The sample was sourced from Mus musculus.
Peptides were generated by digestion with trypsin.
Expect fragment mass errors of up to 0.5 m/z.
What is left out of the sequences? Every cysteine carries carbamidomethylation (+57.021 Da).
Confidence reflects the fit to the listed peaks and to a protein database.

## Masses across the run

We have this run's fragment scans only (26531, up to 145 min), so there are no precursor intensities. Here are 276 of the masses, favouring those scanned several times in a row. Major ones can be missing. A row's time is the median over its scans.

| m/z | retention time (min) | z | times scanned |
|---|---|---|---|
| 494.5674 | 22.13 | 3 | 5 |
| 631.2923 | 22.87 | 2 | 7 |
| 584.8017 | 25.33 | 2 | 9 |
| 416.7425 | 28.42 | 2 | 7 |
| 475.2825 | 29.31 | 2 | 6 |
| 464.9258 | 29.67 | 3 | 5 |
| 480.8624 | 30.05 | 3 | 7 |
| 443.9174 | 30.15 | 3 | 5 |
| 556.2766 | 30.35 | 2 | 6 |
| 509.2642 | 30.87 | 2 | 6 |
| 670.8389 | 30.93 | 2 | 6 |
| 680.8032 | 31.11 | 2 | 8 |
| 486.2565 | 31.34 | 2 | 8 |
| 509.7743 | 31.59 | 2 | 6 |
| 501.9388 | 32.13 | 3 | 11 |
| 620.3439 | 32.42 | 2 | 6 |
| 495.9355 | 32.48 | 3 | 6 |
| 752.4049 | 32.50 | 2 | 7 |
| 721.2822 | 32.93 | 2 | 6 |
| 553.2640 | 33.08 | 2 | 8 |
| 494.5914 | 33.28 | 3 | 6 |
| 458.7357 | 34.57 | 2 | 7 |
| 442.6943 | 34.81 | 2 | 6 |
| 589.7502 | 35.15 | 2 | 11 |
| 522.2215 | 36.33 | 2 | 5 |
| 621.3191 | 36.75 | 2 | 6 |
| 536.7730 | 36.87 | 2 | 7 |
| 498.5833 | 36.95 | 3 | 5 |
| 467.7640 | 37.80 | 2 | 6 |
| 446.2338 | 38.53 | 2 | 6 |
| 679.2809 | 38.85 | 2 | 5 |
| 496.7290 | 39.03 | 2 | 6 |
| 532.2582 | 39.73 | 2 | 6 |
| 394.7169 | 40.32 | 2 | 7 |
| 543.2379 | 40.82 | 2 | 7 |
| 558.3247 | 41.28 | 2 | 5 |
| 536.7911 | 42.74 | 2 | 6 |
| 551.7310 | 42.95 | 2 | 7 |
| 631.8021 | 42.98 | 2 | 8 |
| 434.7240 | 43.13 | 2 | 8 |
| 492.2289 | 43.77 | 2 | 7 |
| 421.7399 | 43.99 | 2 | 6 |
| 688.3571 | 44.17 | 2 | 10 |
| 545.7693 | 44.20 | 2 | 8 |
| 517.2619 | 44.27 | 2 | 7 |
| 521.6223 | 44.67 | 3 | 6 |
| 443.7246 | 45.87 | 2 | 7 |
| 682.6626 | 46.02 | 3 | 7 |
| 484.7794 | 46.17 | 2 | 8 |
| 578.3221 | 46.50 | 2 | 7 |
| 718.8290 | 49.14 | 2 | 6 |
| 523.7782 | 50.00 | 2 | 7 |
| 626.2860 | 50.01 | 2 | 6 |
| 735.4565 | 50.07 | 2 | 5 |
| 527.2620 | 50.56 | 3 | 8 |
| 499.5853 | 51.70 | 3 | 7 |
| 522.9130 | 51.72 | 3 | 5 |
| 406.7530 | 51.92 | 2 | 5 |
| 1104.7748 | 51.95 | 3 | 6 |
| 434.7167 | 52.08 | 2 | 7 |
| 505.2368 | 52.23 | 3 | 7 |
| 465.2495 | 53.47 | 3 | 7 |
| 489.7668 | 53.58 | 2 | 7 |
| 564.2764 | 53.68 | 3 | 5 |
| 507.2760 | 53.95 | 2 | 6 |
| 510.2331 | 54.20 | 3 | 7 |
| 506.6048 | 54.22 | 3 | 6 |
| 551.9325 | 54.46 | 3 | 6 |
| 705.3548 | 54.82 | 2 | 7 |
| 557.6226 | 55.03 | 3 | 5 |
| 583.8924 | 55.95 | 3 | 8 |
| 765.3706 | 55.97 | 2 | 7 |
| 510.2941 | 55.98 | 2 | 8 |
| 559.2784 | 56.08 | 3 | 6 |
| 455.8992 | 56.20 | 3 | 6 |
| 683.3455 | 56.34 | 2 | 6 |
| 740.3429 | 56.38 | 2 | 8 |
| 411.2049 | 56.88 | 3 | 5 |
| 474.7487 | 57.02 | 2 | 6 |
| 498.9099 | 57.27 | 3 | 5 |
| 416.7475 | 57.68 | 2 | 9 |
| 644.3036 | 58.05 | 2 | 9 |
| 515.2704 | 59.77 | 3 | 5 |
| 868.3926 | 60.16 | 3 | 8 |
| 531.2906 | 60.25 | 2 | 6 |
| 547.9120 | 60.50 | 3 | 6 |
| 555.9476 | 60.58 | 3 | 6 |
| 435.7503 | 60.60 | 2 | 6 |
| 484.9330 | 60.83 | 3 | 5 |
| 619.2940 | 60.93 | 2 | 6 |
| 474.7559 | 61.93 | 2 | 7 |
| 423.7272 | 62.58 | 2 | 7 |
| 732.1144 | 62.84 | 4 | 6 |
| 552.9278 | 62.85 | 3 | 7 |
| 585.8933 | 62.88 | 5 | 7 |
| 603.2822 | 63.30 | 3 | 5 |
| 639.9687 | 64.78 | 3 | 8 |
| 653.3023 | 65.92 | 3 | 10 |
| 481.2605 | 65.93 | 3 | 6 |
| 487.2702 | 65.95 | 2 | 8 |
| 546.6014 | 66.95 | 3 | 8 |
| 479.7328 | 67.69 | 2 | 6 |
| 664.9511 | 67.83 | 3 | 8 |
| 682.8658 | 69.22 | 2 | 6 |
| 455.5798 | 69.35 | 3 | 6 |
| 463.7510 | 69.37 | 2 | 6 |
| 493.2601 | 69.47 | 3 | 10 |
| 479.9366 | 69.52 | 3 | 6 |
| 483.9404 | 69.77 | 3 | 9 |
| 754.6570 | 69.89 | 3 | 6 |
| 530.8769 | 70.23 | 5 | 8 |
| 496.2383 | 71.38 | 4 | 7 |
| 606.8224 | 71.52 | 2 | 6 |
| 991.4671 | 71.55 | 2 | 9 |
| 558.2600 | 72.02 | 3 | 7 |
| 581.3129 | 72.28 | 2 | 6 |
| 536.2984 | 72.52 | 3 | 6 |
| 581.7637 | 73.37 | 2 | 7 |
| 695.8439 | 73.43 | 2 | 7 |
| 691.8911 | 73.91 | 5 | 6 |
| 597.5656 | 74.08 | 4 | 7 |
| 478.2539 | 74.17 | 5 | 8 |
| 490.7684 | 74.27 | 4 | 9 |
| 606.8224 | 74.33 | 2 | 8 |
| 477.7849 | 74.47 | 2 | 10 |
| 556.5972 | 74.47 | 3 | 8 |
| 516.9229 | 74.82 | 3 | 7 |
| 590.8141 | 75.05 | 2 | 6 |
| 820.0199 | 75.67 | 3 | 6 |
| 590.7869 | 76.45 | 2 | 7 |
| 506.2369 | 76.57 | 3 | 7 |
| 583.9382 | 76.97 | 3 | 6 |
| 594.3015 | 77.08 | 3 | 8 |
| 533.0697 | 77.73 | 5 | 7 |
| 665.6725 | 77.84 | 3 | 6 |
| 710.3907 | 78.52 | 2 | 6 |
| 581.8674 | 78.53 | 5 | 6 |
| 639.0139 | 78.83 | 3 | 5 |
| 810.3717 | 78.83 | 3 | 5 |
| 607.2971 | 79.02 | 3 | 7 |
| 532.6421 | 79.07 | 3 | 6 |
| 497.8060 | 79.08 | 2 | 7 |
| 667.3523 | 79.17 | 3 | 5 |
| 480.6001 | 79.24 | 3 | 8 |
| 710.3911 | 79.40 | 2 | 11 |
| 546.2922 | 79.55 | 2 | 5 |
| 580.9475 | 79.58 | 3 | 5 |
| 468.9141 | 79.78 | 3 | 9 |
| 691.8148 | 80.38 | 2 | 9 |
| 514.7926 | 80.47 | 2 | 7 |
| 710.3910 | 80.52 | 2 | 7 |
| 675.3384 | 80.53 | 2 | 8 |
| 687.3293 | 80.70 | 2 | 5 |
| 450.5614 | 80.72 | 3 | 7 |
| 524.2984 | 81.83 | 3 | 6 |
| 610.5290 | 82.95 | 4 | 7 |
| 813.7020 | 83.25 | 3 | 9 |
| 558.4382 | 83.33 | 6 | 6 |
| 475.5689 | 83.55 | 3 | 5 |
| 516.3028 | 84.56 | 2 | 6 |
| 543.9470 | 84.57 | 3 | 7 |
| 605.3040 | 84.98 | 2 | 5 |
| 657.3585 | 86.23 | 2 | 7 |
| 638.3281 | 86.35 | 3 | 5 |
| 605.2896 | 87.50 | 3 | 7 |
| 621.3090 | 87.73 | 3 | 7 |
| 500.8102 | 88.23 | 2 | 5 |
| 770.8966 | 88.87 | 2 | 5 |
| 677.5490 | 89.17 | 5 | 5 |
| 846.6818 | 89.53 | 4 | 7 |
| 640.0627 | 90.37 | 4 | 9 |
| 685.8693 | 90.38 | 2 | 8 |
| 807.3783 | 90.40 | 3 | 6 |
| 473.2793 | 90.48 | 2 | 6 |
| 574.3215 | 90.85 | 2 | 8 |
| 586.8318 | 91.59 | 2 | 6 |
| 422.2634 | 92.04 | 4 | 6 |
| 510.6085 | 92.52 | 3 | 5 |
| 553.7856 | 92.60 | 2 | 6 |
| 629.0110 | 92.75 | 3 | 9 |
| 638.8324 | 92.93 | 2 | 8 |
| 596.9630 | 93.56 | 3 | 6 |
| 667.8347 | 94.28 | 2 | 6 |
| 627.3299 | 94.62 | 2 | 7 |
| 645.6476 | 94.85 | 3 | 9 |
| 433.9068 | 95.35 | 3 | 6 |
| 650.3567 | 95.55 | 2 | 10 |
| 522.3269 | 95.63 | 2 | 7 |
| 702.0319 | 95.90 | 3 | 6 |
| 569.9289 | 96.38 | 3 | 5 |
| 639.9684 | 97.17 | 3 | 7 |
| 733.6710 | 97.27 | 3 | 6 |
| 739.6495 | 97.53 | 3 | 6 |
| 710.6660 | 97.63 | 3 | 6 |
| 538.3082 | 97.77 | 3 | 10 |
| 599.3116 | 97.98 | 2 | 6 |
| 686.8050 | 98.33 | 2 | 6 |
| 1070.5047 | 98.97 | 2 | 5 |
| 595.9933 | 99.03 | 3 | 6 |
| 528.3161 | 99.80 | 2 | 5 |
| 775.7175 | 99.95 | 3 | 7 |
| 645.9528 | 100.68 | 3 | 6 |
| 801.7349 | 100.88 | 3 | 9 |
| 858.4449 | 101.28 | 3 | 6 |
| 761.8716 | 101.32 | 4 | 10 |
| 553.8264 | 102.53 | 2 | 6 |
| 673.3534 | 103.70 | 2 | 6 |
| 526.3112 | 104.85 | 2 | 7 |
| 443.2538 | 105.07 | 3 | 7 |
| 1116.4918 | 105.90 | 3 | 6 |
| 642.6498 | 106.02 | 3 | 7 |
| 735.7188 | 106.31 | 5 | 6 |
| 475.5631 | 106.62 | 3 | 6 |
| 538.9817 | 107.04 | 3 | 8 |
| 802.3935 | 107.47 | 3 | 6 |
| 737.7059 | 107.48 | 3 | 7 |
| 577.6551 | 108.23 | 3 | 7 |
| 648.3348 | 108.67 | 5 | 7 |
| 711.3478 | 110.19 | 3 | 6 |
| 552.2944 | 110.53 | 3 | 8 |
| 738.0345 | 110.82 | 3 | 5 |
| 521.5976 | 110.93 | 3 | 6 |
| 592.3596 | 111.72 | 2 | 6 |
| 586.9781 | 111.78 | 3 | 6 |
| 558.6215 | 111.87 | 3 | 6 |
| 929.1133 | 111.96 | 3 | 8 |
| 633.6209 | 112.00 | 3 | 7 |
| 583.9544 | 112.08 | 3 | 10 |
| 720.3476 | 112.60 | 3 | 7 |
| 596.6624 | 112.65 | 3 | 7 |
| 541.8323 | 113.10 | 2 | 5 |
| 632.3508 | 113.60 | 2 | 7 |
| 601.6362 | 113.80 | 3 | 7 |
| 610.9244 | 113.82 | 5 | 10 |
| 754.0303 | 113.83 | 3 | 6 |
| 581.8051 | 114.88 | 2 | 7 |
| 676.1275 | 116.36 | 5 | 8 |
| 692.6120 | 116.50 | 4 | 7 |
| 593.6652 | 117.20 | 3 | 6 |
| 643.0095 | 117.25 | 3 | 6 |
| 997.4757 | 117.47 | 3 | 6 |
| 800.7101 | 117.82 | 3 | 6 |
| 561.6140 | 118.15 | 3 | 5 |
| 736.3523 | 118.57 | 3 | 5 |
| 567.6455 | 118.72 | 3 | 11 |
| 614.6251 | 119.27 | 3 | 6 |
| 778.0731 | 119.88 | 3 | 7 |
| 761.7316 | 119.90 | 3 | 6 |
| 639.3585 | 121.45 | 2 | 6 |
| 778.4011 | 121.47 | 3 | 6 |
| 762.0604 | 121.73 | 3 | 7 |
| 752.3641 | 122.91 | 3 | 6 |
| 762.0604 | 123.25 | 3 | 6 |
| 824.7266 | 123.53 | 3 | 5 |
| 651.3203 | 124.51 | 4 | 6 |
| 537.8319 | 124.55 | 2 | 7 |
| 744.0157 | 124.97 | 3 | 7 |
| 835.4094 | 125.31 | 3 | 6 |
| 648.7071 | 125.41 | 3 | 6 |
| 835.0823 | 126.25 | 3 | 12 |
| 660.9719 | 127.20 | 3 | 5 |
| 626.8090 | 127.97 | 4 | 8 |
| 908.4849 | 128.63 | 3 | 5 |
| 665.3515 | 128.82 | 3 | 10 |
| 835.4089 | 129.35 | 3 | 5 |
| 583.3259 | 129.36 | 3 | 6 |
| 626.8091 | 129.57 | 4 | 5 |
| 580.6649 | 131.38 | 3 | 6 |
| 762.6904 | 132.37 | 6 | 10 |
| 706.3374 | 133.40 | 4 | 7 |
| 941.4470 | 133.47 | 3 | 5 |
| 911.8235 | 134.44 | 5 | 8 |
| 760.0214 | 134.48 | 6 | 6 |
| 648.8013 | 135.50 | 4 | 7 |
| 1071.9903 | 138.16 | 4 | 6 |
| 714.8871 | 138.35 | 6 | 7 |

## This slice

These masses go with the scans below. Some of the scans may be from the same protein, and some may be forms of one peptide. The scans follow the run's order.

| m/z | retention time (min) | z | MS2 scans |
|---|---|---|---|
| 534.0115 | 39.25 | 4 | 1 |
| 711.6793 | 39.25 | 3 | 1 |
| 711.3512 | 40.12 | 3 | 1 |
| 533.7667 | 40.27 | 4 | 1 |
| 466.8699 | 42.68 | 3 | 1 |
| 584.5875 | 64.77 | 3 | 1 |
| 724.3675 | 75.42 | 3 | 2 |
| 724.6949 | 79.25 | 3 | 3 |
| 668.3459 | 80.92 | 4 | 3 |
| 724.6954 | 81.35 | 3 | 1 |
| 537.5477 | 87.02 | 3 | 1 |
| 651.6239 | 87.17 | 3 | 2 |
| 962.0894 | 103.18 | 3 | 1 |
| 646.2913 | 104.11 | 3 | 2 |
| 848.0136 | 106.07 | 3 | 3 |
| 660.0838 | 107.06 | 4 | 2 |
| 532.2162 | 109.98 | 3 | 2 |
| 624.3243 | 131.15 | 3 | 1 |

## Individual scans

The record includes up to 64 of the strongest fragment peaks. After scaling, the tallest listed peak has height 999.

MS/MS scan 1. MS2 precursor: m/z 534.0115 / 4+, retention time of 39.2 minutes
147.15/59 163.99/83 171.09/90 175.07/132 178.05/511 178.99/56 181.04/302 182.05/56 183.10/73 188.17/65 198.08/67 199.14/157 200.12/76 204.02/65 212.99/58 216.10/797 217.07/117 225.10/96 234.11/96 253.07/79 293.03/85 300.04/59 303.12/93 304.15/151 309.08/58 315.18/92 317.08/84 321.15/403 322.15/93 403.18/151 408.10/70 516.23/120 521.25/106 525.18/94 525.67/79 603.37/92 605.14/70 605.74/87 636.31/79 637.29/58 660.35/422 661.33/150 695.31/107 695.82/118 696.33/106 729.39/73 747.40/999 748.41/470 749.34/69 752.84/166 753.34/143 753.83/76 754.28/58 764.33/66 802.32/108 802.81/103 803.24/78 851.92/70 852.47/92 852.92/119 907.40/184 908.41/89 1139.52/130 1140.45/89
Fragment assignments: 747.40 -> y7-NH3, 216.10 -> b2, 748.41 -> y7-NH3 13C, 321.15 -> y3, 752.84 -> y13++, 199.14 -> b2-NH3, 304.15 -> y3-NH3, 403.18 -> a4, 1139.52 -> y10, 695.82 -> y12++, 802.32 -> y14++, 521.25 -> y5, 234.11 -> y2, 303.12 -> b3, 1140.45 -> y10 13C, 636.31 -> y6, 851.92 -> y15++, 198.08 -> b2-H2O, 764.33 -> y7, 188.17 -> a2, 147.15 -> y1
Interpretation: SQSQVVN(+0.98)HICSKQDSISSK, fairly confident
Source protein: Afamin (Afm, O89020)

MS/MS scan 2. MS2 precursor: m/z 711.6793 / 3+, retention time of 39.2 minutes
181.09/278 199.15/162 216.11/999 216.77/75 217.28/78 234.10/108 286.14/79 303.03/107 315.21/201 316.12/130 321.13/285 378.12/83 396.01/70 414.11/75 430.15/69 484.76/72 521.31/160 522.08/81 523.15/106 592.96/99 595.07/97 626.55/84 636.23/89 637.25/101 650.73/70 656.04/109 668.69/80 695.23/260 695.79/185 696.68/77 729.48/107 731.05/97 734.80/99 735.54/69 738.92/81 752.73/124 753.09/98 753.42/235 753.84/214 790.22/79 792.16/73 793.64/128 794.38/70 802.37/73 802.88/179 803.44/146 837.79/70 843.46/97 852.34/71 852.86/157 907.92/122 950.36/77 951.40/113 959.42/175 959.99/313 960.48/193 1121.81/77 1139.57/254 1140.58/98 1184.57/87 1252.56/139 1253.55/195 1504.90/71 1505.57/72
Same neutral mass as scan 1, in a different charge state and at about the same time. Shared peaks include scan 1's b2, y2, y3, y5, y6, y10, y13++ and y15++.
Fragment assignments: 216.11 -> b2, 321.13 -> y3, 695.23 -> y12++, 1139.57 -> y10, 315.21 -> b6++, 802.88 -> y14++, 959.42 -> y17++, 199.15 -> b2-NH3, 521.31 -> y5, 1252.56 -> y11, 793.64 -> y14-H2O++, 752.73 -> y13++, 234.10 -> y2, 1140.58 -> y10 13C, 636.23 -> y6, 286.14 -> b3-NH3, 414.11 -> b4-NH3, 1504.90 -> y13, 852.34 -> y15++
Interpretation: SQSQVVN(+0.98)HICSKQDSISSK, fairly confident; SQSQVVNHICSKQ(+0.98)DSISSK, doubtful
The fragments leave the site open.
Source protein: Afamin (Afm, O89020)

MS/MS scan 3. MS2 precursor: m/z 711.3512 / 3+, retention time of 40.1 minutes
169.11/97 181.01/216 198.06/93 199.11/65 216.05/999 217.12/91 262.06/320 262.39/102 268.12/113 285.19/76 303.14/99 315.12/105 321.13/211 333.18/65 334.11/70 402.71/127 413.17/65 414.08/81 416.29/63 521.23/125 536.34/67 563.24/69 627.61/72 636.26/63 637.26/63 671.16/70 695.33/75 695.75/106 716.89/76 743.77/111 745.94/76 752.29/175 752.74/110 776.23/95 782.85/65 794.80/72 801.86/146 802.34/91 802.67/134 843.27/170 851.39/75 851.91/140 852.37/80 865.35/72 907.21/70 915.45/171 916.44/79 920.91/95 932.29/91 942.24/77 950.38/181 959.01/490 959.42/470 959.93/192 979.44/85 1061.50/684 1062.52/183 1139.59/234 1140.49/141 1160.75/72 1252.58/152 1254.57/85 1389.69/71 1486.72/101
Relative to scan 2, the neutral mass is about 0.98 Da lighter. Recurring here: scan 2's y3, y5, y6, y10, y11, y13++, y15++ and y17++.
Fragment assignments: 216.05 -> b2, 959.01 -> y17++, 1139.59 -> y10, 321.13 -> y3, 752.29 -> y13++, 915.45 -> y16++, 1252.58 -> y11, 801.86 -> y14++, 1140.49 -> y10 13C, 851.91 -> y15++, 521.23 -> y5, 695.75 -> y12++, 315.12 -> b6++, 303.14 -> b3, 198.06 -> b2-H2O, 979.44 -> y9, 414.08 -> b4-NH3, 852.37 -> a8, 285.19 -> b3-H2O, 1389.69 -> y12, 413.17 -> b4-H2O, 636.26 -> y6, 416.29 -> y4-H2O
Interpretation: SQSQVVNHICSKQDSISSK, confident
Source protein: Afamin (Afm, O89020)

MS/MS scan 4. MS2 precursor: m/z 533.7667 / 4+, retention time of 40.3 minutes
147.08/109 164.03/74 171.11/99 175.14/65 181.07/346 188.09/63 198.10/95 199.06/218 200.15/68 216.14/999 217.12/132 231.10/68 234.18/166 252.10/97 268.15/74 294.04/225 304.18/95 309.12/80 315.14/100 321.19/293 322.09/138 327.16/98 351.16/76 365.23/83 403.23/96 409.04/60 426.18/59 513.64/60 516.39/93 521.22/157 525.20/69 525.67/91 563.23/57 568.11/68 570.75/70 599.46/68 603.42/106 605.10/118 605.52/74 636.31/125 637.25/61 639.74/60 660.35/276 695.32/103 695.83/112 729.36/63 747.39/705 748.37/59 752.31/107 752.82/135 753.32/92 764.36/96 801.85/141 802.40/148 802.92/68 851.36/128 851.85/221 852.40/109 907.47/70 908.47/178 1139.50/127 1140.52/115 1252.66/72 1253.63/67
Same neutral mass as scan 3, in a different charge state and at about the same time. Recurring here: that scan's b6++, y3, y5, y6, y10, y11, y12++ and y15++.
Fragment assignments: 216.14 -> b2, 747.39 -> y7-NH3, 321.19 -> y3, 851.85 -> y15++, 199.06 -> b2-NH3, 234.18 -> y2, 521.22 -> y5, 802.40 -> y14++, 752.82 -> y13++, 1139.50 -> y10, 636.31 -> y6, 1140.52 -> y10 13C, 695.83 -> y12++, 147.08 -> y1, 315.14 -> b6++, 327.16 -> y9+++, 403.23 -> a4, 764.36 -> y7, 198.10 -> b2-H2O, 304.18 -> y3-NH3, 1252.66 -> y11, 570.75 -> y10++, 1253.63 -> y11 13C, 188.09 -> a2, 637.25 -> y6 13C, 639.74 -> y17+++, 748.37 -> y7-NH3 13C
Interpretation: SQSQVVNHICSKQDSISSK, confident
Source protein: Afamin (Afm, O89020)

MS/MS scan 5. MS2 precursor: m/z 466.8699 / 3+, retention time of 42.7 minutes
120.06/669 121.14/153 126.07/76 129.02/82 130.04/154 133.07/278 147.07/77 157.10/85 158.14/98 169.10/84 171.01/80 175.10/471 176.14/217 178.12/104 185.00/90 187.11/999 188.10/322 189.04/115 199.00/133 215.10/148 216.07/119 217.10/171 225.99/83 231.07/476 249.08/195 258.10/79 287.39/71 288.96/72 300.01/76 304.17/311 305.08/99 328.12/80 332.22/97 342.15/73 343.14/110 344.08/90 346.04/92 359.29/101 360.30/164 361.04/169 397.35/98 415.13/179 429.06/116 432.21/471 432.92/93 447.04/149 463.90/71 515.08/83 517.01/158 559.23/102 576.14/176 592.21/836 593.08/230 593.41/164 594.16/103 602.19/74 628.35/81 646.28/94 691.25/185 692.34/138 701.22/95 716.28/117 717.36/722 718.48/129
Fragment assignments: 592.21 -> y4, 120.06 -> immonium F, 231.07 -> b2-H2O, 175.10 -> y1, 432.21 -> y3, 304.17 -> y2, 593.08 -> y4 13C, 249.08 -> b2, 691.25 -> y5, 415.13 -> y3-NH3, 157.10 -> y1-H2O
Interpretation: FTESENVCQER, confident
Source protein: Afamin (Afm, O89020)

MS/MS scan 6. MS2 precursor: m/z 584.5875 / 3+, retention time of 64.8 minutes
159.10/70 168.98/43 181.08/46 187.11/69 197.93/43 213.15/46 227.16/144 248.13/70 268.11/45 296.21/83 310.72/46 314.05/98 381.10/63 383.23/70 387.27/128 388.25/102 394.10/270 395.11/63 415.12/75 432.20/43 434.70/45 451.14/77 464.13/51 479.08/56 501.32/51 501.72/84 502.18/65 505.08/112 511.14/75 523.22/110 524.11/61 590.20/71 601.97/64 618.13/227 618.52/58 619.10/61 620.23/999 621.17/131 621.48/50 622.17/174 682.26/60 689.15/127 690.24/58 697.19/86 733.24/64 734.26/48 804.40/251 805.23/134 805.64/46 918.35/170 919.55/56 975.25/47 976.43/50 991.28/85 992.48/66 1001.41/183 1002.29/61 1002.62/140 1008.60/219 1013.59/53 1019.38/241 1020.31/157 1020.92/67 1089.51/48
Fragment assignments: 620.23 -> y5, 394.10 -> y3, 804.40 -> b6, 1019.38 -> b8, 618.13 -> b4, 1001.41 -> b8-H2O, 918.35 -> b7, 1020.31 -> b8 13C, 805.23 -> b6 13C, 621.17 -> y5 13C, 689.15 -> b5, 505.08 -> y4-H2O, 523.22 -> y4, 415.12 -> b3-NH3, 590.20 -> a4, 159.10 -> immonium W, 733.24 -> y6, 395.11 -> y3 13C, 690.24 -> b5 13C, 919.55 -> b7 13C, 310.72 -> y5++, 432.20 -> b3
Interpretation: DRCWADNTLPECSK, confident
Source protein: Afamin (Afm, O89020)

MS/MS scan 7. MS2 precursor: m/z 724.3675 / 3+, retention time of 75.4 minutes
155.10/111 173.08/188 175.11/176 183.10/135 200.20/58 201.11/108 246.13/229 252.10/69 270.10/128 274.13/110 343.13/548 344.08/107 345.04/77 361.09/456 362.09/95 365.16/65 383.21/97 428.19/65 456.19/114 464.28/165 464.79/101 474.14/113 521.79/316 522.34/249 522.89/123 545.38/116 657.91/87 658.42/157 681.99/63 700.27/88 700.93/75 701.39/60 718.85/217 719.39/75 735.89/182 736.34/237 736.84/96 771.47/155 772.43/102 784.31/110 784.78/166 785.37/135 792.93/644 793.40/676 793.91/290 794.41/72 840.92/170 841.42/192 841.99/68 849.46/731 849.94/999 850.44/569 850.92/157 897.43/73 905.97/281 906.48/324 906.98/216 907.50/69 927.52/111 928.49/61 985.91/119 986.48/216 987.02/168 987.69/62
Fragment assignments: 849.94 -> y15++, 793.40 -> y14++, 343.13 -> b3-H2O, 361.09 -> b3, 906.48 -> y16++, 521.79 -> y9++, 736.34 -> y13++, 173.08 -> a2, 175.11 -> y1, 464.28 -> y8++, 771.47 -> y7, 183.10 -> b2-H2O, 270.10 -> y2-H2O, 985.91 -> y17++, 545.38 -> y5, 456.19 -> b4-H2O, 474.14 -> b4, 927.52 -> y8, 201.11 -> b2, 362.09 -> b3 13C, 657.91 -> y17+++, 928.49 -> y8 13C
Interpretation: EACIINANKDDRPEGLSLR, confident
Source protein: Afamin (Afm, O89020)

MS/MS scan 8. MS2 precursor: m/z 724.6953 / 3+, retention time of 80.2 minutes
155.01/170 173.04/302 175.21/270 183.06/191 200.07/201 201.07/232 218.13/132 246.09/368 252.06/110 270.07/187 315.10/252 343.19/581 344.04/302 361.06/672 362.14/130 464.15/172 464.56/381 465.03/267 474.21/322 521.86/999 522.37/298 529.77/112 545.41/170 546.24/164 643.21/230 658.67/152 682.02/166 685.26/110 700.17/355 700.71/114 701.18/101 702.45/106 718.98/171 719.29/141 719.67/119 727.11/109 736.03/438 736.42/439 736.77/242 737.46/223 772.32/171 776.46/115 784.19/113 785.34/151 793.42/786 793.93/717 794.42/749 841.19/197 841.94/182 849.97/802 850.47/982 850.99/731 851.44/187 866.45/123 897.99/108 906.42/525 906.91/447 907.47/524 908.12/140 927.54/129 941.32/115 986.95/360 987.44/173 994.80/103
Relative to scan 7, this peptide measures about 0.98 Da heavier. Recurring here: scan 7's y5, y8, y8++, y9++, y13++, y14++, y15++ and y16++.
Fragment assignments: 521.86 -> y9++, 849.97 -> y15++, 793.42 -> y14++, 361.06 -> b3, 906.42 -> y16++, 736.03 -> y13++, 464.56 -> y8++, 986.95 -> y17++, 700.17 -> y12++, 474.21 -> b4, 173.04 -> a2, 175.21 -> y1, 201.07 -> b2, 643.21 -> y11++, 183.06 -> b2-H2O, 718.98 -> precursor-H2O+++, 545.41 -> y5, 682.02 -> y18+++, 362.14 -> b3 13C, 927.54 -> y8, 685.26 -> b6-NH3, 702.45 -> b6
Interpretation: EACIIN(+0.98)ANKDDRPEGLSLR, leaning; EACIINAN(+0.98)KDDRPEGLSLR, doubtful
The fragments leave the site open.
Source protein: Afamin (Afm, O89020)

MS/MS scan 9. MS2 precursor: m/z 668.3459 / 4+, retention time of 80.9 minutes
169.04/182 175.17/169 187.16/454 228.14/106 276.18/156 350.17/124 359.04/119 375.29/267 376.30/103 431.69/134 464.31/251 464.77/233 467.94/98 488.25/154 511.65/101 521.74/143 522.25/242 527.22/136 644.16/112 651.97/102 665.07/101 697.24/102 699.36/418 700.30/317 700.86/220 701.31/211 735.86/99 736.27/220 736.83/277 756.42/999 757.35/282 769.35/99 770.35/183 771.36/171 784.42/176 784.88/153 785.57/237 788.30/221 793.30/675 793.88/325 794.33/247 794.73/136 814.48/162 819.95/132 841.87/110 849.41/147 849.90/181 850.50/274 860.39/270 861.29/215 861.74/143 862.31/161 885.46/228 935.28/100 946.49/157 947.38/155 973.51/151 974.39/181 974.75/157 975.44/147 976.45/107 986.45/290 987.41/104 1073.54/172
Relative to scan 7, this peptide measures about 499.27 Da heavier. Recurring here: scan 7's y1, y13++ and y14++. Shifted by that mass: that scan's b3 to 860.39 (b7 here), b4 to 973.51 (b8 here).
Fragment assignments: 793.30 -> y14++, 187.16 -> a2, 860.39 -> b7, 375.29 -> y3, 736.27 -> y13++, 175.17 -> y1, 488.25 -> y4, 973.51 -> b8, 849.41 -> y15++
Interpretation: TLEREACIINANKDDRPEGLSLR, confident
Source protein: Afamin (Afm, O89020)

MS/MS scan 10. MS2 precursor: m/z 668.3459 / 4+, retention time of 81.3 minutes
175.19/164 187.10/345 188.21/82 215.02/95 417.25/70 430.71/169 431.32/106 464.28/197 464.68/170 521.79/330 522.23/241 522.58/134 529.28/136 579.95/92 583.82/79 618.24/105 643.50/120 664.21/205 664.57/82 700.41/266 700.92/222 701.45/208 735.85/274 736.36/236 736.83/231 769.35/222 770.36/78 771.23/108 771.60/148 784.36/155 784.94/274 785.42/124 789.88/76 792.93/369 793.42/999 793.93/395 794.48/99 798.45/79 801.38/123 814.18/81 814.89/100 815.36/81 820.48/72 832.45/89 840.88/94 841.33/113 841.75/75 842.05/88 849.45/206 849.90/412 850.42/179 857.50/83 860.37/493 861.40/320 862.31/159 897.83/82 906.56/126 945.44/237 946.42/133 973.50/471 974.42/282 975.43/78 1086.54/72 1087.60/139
Same precursor as scan 9 and at about the same time. The peaks in common include that scan's b7, b8, y1, y13++, y14++ and y15++.
Fragment assignments: 860.37 -> b7, 973.50 -> b8, 849.90 -> y15++, 792.93 -> y14++, 187.10 -> a2, 521.79 -> y9++, 861.40 -> b7 13C, 974.42 -> b8 13C, 735.85 -> y13++, 700.41 -> b6 or y12++, 664.21 -> precursor-H2O++++, 464.28 -> y8++, 430.71 -> b7++, 175.19 -> y1, 771.60 -> y7, 529.28 -> y14+++, 643.50 -> y11++, 814.89 -> b14++, 215.02 -> b2, 1086.54 -> b9
Interpretation: TLEREACIINANKDDRPEGLSLR, confident
Source protein: Afamin (Afm, O89020)

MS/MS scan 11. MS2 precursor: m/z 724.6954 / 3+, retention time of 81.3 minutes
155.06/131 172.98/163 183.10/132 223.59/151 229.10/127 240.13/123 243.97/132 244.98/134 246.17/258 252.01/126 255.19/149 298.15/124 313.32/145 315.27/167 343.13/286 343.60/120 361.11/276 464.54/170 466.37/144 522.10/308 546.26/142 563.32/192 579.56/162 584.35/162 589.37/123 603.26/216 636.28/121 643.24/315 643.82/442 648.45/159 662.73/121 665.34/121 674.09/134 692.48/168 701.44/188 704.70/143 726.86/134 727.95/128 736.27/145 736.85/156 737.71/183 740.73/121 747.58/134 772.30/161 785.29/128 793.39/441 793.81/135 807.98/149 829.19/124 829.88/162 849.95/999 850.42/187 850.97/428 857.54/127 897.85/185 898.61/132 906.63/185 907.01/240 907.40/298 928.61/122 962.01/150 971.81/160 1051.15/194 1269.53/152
Fragment assignments: -
Interpretation: no reliable match

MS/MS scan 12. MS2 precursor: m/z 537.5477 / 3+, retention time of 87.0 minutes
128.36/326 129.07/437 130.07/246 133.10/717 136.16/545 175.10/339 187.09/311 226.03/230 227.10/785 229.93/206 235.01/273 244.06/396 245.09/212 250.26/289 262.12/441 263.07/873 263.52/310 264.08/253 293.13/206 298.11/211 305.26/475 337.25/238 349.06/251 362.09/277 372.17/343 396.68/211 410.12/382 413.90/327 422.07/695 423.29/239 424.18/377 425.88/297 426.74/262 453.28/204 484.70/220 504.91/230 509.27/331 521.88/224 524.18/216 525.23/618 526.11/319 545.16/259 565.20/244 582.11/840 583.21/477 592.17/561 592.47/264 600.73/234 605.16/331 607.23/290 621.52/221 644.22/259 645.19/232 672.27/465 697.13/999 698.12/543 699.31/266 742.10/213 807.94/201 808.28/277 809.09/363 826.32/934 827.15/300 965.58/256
Fragment assignments: 697.13 -> y5, 826.32 -> y6, 263.07 -> b2, 582.11 -> y4, 422.07 -> y3, 525.23 -> b4, 136.16 -> immonium Y, 698.12 -> y5 13C, 672.27 -> b5, 262.12 -> y2, 410.12 -> b3, 175.10 -> y1, 413.90 -> y6++, 827.15 -> y6 13C, 235.01 -> a2, 644.22 -> a5, 349.06 -> y5++
Interpretation: VYM(+15.99)DFLEDCCSR, confident
Source protein: Afamin (Afm, O89020)

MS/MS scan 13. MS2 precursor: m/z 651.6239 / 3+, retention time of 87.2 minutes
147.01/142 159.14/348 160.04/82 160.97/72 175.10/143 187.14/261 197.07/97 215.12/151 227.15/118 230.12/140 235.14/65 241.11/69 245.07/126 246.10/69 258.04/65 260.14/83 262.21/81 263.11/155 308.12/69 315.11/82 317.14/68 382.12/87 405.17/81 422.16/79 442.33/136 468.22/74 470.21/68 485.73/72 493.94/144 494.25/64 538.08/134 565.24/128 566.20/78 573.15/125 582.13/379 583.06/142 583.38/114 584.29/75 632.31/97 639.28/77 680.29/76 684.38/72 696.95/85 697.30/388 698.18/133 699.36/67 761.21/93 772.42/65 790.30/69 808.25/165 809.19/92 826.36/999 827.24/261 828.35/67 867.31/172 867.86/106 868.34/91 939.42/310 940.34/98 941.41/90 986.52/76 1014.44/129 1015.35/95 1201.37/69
Against scan 12, this peptide measures about 342.23 Da heavier. Recurring here: scan 12's y1, y2, y3, y4, y5 and y6. Moved by the same mass: scan 12's b4 to 867.31 (b7 here), b5 to 1014.44 (b8 here).
Fragment assignments: 826.36 -> y6, 697.30 -> y5, 582.13 -> y4, 939.42 -> y7, 187.14 -> a2, 827.24 -> y6 13C, 867.31 -> b7, 808.25 -> y6-H2O, 215.12 -> b2, 175.10 -> y1, 583.06 -> y4 13C, 442.33 -> b4, 698.18 -> y5 13C, 1014.44 -> b8, 565.24 -> y4-NH3, 245.07 -> y2-NH3, 940.34 -> y7 13C, 197.07 -> b2-H2O, 1015.35 -> b8 13C, 809.19 -> y6-H2O 13C, 315.11 -> a3, 262.21 -> y2, 405.17 -> y3-NH3, 422.16 -> y3, 680.29 -> y5-NH3, 1201.37 -> y9, 470.21 -> y7++
Interpretation: ITKVYM(+15.99)DFLEDCCSR, confident
Source protein: Afamin (Afm, O89020)

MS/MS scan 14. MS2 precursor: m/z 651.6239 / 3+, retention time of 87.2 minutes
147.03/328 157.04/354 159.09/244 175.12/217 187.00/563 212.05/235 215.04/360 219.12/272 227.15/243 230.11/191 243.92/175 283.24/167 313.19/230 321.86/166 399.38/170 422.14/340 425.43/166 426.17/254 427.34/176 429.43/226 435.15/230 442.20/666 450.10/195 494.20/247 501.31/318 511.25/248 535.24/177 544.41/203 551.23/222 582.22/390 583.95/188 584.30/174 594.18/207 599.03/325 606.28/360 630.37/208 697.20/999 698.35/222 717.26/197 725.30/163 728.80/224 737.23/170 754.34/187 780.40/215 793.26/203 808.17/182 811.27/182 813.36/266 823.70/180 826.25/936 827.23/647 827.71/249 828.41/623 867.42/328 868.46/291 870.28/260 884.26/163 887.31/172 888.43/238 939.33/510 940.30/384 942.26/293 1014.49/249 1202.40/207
Same precursor as scan 13 and at about the same time. The peaks in common include that scan's b7, b8, y1, y3, y4, y5, y6 and y7.
Fragment assignments: 697.20 -> y5, 826.25 -> y6, 442.20 -> b4, 187.00 -> a2, 939.33 -> y7, 582.22 -> y4, 940.30 -> y7 13C, 215.04 -> b2, 157.04 -> y1-H2O, 422.14 -> y3, 867.42 -> b7, 1014.49 -> b8, 698.35 -> y5 13C, 175.12 -> y1
Interpretation: ITKVYM(+15.99)DFLEDCCSR, confident
Source protein: Afamin (Afm, O89020)

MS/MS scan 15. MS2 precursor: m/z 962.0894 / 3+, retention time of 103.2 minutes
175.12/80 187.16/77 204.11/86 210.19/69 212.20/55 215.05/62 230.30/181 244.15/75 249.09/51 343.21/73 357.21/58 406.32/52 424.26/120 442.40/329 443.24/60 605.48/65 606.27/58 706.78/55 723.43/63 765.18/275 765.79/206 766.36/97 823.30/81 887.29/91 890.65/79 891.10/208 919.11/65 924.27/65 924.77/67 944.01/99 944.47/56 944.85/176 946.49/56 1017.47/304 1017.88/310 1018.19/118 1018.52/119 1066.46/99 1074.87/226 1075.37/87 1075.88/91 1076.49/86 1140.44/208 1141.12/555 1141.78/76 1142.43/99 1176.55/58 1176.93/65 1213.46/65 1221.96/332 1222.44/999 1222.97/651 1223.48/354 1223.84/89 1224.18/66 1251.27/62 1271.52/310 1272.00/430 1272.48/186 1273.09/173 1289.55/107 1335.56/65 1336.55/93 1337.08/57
Compared with scan 13, the neutral mass is about 931.40 Da heavier. Recurring here: that scan's b2, b4 and y1.
Fragment assignments: 1222.44 -> y19++, 1272.00 -> y20++, 442.40 -> b4, 1017.88 -> y16++, 765.18 -> y12++, 1074.87 -> y17++, 891.10 -> y21+++, 1140.44 -> y18++, 424.26 -> b4-H2O, 944.01 -> y15++, 887.29 -> y14++, 823.30 -> y13++ or a7, 175.12 -> y1, 187.16 -> a2, 343.21 -> b3, 1335.56 -> y21++, 723.43 -> y6, 215.05 -> b2, 443.24 -> b4 13C
Interpretation: ITKVYMDFLEDCCSRENPAGCYR, confident
Source protein: Afamin (Afm, O89020)

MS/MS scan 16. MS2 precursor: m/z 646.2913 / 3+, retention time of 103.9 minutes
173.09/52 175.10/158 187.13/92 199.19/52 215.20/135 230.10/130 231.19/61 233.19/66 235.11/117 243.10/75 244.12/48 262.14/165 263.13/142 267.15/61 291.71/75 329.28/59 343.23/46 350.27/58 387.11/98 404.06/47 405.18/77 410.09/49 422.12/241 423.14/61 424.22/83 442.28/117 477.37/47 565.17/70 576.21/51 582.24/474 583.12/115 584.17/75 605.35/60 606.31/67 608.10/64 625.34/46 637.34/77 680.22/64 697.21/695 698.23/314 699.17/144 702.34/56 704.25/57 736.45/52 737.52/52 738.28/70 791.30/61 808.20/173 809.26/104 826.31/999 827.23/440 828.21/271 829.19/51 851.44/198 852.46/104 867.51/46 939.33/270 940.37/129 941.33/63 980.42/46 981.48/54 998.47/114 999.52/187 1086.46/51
Relative to scan 13, this peptide measures about 16.00 Da lighter. The peaks in common include that scan's b4, y1, y2, y3, y4, y5, y6 and y7. Moved by the same mass: scan 13's b7 to 851.44, b8 to 998.47.
Fragment assignments: 826.31 -> y6, 697.21 -> y5, 582.24 -> y4, 827.23 -> y6 13C, 698.23 -> y5 13C, 939.33 -> y7, 422.12 -> y3, 851.44 -> b7, 808.20 -> y6-H2O, 262.14 -> y2, 175.10 -> y1, 215.20 -> b2, 940.37 -> y7 13C, 442.28 -> b4, 583.12 -> y4 13C, 998.47 -> b8, 852.46 -> b7 13C, 187.13 -> a2, 424.22 -> b4-H2O, 405.18 -> y3-NH3, 291.71 -> y4++, 565.17 -> y4-NH3, 680.22 -> y5-NH3, 423.14 -> y3 13C, 605.35 -> b5, 981.48 -> b8-NH3, 736.45 -> b6, 1086.46 -> y8, 404.06 -> y3-H2O, 343.23 -> b3
Interpretation: ITKVYMDFLEDCCSR, confident
Source protein: Afamin (Afm, O89020)

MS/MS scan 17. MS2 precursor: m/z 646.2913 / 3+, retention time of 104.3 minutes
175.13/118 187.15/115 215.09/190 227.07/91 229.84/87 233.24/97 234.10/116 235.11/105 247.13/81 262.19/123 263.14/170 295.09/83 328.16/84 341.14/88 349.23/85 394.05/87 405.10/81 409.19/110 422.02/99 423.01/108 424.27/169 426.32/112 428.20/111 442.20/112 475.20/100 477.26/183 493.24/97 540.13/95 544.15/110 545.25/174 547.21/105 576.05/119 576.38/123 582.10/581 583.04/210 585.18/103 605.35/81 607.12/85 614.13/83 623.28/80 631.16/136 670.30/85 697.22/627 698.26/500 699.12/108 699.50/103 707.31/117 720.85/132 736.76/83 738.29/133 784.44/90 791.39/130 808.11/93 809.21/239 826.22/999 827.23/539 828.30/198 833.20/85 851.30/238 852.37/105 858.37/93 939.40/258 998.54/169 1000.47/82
The same precursor as scan 16 and at about the same time. Recurring here: that scan's b8, y1, y2, y3, y4, y5, y6 and y7.
Fragment assignments: 826.22 -> y6, 697.22 -> y5, 582.10 -> y4, 827.23 -> y6 13C, 939.40 -> y7, 809.21 -> y6-NH3, 851.30 -> b7, 583.04 -> y4 13C, 215.09 -> b2, 998.54 -> b8, 424.27 -> b4-H2O, 262.19 -> y2, 175.13 -> y1, 187.15 -> a2, 426.32 -> b7++, 442.20 -> b4, 852.37 -> b7 13C, 422.02 -> y3, 605.35 -> b5
Interpretation: ITKVYMDFLEDCCSR, confident
Source protein: Afamin (Afm, O89020)

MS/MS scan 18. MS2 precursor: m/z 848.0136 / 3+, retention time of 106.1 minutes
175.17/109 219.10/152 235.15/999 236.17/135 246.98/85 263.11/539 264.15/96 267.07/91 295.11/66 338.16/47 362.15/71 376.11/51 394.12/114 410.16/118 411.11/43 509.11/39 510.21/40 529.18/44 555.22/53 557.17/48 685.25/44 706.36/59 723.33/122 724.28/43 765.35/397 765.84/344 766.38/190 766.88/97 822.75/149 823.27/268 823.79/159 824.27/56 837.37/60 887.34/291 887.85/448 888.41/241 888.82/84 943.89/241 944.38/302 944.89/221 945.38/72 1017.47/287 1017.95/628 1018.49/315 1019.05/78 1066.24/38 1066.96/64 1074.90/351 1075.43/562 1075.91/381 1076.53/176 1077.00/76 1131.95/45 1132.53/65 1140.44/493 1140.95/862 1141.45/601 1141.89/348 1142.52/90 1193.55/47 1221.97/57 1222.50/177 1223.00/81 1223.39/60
Compared with scan 15, this peptide measures about 342.23 Da lighter. Recurring here: that scan's y6, y12++, y14++, y15++, y16++, y17++, y18++ and y19++.
Fragment assignments: 235.15 -> a2, 263.11 -> b2, 1140.44 -> y18++, 765.35 -> y12++, 1074.90 -> y17++, 944.38 -> y15++, 887.34 -> y14++, 1017.47 -> y16++, 823.27 -> y13++, 723.33 -> y6, 394.12 -> b3, 175.17 -> y1, 362.15 -> y6++, 837.37 -> y7, 706.36 -> y6-NH3, 1221.97 -> y19++, 555.22 -> y4, 376.11 -> b3-H2O, 338.16 -> y2, 685.25 -> y11++, 724.28 -> y6 13C, 509.11 -> b4
Interpretation: VYMDFLEDCCSRENPAGCYR, confident
Source protein: Afamin (Afm, O89020)

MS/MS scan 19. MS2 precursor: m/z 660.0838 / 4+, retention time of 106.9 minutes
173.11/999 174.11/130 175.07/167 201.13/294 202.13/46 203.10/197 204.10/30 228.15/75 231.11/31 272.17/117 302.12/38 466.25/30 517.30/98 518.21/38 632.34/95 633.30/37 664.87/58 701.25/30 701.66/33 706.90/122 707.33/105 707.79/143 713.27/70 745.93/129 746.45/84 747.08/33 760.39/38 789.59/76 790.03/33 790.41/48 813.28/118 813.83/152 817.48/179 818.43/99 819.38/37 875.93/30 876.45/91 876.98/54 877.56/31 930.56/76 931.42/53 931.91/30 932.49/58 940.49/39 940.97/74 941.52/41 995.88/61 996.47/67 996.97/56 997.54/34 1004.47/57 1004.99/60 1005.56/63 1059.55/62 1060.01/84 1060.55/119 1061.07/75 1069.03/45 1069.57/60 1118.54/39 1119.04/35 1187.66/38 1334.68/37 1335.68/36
Fragment assignments: 173.11 -> a2, 201.13 -> b2, 817.48 -> y7, 175.07 -> y1, 707.79 -> b18+++, 745.93 -> y18+++, 813.28 -> y20+++, 272.17 -> b3, 818.43 -> y7 13C, 517.30 -> y4, 632.34 -> y5, 1060.01 -> y17-NH3++ or y17-H2O++, 930.56 -> y8, 1059.55 -> y9, 1004.47 -> y16++, 940.49 -> y15++, 518.21 -> y4 13C, 1187.66 -> y10, 760.39 -> y6, 1334.68 -> y11, 633.30 -> y5 13C, 1335.68 -> y11 13C, 790.03 -> b13++, 875.93 -> y14++
Interpretation: SLAMVQQECKQFQELGKDTLQR, confident
Source protein: Afamin (Afm, O89020)

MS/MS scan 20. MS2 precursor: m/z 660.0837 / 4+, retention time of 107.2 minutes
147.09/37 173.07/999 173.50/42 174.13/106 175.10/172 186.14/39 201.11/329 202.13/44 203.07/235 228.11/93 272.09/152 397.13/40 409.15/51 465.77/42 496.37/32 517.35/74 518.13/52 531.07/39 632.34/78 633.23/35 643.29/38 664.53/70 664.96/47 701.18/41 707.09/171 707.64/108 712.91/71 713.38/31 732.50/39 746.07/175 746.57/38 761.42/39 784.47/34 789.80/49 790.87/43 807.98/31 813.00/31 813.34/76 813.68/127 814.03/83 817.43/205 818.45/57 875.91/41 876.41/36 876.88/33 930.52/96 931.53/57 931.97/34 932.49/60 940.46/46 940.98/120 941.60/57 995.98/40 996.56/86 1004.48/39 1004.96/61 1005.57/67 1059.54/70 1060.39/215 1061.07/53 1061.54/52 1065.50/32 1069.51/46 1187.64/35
The same precursor as scan 19 and at about the same time. The peaks in common include that scan's y7, y8, y9, y10, y14++, y15++, y16++ and y18+++.
Fragment assignments: 173.07 -> a2, 201.11 -> b2, 817.43 -> y7, 746.07 -> y18+++, 175.10 -> y1, 272.09 -> b3, 707.64 -> b18+++, 930.52 -> y8, 632.34 -> y5, 517.35 -> y4, 1059.54 -> y9, 818.45 -> y7 13C, 931.53 -> y8 13C, 1061.07 -> b18++, 940.46 -> y15++, 465.77 -> y8++, 875.91 -> y14++, 1004.48 -> y16++, 1187.64 -> y10, 633.23 -> y5 13C
Interpretation: SLAMVQQECKQFQELGKDTLQR, confident
Source protein: Afamin (Afm, O89020)

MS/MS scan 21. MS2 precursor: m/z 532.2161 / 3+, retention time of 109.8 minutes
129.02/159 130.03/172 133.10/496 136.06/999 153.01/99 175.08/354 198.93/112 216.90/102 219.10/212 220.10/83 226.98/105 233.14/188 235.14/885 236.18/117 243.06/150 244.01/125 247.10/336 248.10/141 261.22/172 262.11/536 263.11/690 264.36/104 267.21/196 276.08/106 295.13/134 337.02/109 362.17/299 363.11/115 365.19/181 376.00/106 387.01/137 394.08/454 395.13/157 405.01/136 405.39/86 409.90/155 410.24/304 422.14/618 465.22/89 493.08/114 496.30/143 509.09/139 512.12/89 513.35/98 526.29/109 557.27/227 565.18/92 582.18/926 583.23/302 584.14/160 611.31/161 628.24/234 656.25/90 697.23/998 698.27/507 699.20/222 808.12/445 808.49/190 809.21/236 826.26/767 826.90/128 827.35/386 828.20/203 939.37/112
Against scan 12, this peptide measures about 15.99 Da lighter. Shared peaks include that scan's b2, y1, y2, y3, y4, y5 and y6. Moved by the same mass: scan 12's b3 to 394.08, b4 to 509.09, b5 to 656.25.
Fragment assignments: 136.06 -> immonium Y, 697.23 -> y5, 582.18 -> y4, 235.14 -> a2, 826.26 -> y6, 263.11 -> b2, 422.14 -> y3, 262.11 -> y2, 698.27 -> y5 13C, 394.08 -> b3, 175.08 -> y1, 583.23 -> y4 13C, 628.24 -> a5, 395.13 -> b3 13C, 509.09 -> b4, 939.37 -> y7, 526.29 -> precursor-H2O+++, 565.18 -> y4-NH3, 656.25 -> b5
Interpretation: VYMDFLEDCCSR, confident
Source protein: Afamin (Afm, O89020)

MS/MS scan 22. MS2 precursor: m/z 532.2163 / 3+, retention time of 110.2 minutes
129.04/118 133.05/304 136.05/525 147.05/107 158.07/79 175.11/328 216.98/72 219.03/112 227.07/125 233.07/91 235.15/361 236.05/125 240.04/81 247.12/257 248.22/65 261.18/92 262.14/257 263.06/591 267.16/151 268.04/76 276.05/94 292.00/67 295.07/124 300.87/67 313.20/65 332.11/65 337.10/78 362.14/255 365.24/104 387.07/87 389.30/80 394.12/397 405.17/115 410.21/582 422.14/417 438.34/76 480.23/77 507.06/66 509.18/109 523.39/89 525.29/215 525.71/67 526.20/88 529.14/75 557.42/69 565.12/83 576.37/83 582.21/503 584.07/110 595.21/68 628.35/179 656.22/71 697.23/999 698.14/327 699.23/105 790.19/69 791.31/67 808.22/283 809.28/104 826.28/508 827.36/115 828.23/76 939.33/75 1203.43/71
The same precursor as scan 21 and at about the same time. The peaks in common include that scan's b5, y1, y2, y3, y4, y5, y6 and y7.
Fragment assignments: 697.23 -> y5, 263.06 -> b2, 136.05 -> immonium Y, 826.28 -> y6, 582.21 -> y4, 422.14 -> y3, 394.12 -> b3, 235.15 -> a2, 175.11 -> y1, 698.14 -> y5 13C, 808.22 -> y6-H2O, 262.14 -> y2, 827.36 -> y6 13C, 509.18 -> b4, 809.28 -> y6-H2O 13C, 565.12 -> y4-NH3, 158.07 -> y1-NH3, 939.33 -> y7, 656.22 -> b5, 507.06 -> b8++
Interpretation: VYMDFLEDCCSR, confident
Source protein: Afamin (Afm, O89020)

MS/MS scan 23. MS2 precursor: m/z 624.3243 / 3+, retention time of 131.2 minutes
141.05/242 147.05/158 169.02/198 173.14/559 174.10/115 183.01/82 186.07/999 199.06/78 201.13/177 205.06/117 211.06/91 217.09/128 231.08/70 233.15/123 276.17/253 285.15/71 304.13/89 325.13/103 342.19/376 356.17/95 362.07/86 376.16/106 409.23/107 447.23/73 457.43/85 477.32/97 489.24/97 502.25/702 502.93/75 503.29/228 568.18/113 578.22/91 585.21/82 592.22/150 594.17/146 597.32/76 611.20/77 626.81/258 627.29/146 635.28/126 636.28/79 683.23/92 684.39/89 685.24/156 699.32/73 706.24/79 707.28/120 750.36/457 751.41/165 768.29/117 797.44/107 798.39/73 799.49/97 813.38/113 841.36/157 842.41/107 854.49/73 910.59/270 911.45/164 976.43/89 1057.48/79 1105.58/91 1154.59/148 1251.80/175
Fragment assignments: 186.07 -> b2, 502.25 -> y4, 342.19 -> b4, 276.17 -> y2, 169.02 -> b2-NH3, 147.05 -> y1, 685.24 -> b13++, 1154.59 -> y10-H2O, 635.28 -> y11++, 813.38 -> y7-H2O, 325.13 -> b4-NH3, 489.24 -> b5, 585.21 -> b6-NH3, 1057.48 -> y9-H2O, 699.32 -> b7, 285.15 -> b3
Interpretation: ANVGFLPPFPTLDPEEK, confident
Source protein: Afamin (Afm, O89020)

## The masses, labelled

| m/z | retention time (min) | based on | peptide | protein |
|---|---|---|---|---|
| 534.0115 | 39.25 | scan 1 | SQSQVVN(+0.98)HICSKQDSISSK | Afm |
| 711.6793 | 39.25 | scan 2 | SQSQVVN(+0.98)HICSKQDSISSK (site uncertain) | Afm |
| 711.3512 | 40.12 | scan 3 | SQSQVVNHICSKQDSISSK | Afm |
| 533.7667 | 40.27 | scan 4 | SQSQVVNHICSKQDSISSK | Afm |
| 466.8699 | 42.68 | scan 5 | FTESENVCQER | Afm |
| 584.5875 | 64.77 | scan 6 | DRCWADNTLPECSK | Afm |
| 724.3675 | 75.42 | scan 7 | EACIINANKDDRPEGLSLR | Afm |
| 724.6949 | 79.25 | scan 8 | EACIIN(+0.98)ANKDDRPEGLSLR (site uncertain) | Afm |
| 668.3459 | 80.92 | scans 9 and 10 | TLEREACIINANKDDRPEGLSLR | Afm |
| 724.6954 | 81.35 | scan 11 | unknown | - |
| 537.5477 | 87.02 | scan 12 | VYM(+15.99)DFLEDCCSR | Afm |
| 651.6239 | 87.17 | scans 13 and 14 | ITKVYM(+15.99)DFLEDCCSR | Afm |
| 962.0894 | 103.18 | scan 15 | ITKVYMDFLEDCCSRENPAGCYR | Afm |
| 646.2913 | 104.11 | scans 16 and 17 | ITKVYMDFLEDCCSR | Afm |
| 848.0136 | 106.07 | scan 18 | VYMDFLEDCCSRENPAGCYR | Afm |
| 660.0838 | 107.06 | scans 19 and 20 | SLAMVQQECKQFQELGKDTLQR | Afm |
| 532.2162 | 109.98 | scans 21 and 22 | VYMDFLEDCCSR | Afm |
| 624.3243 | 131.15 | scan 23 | ANVGFLPPFPTLDPEEK | Afm |

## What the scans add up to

- Scans 1, 2, 3, 4, 5, 6, 7, 8, 9, 10, 12, 13, 14, 15, 16, 17, 18, 19, 20, 21, 22 and 23: 11 peptides of Afamin (Afm, O89020). These scans cover residues 75-88, 131-147, 280-298, 307-329, 333-343, 373-395 and 408-429 of its 608 residues.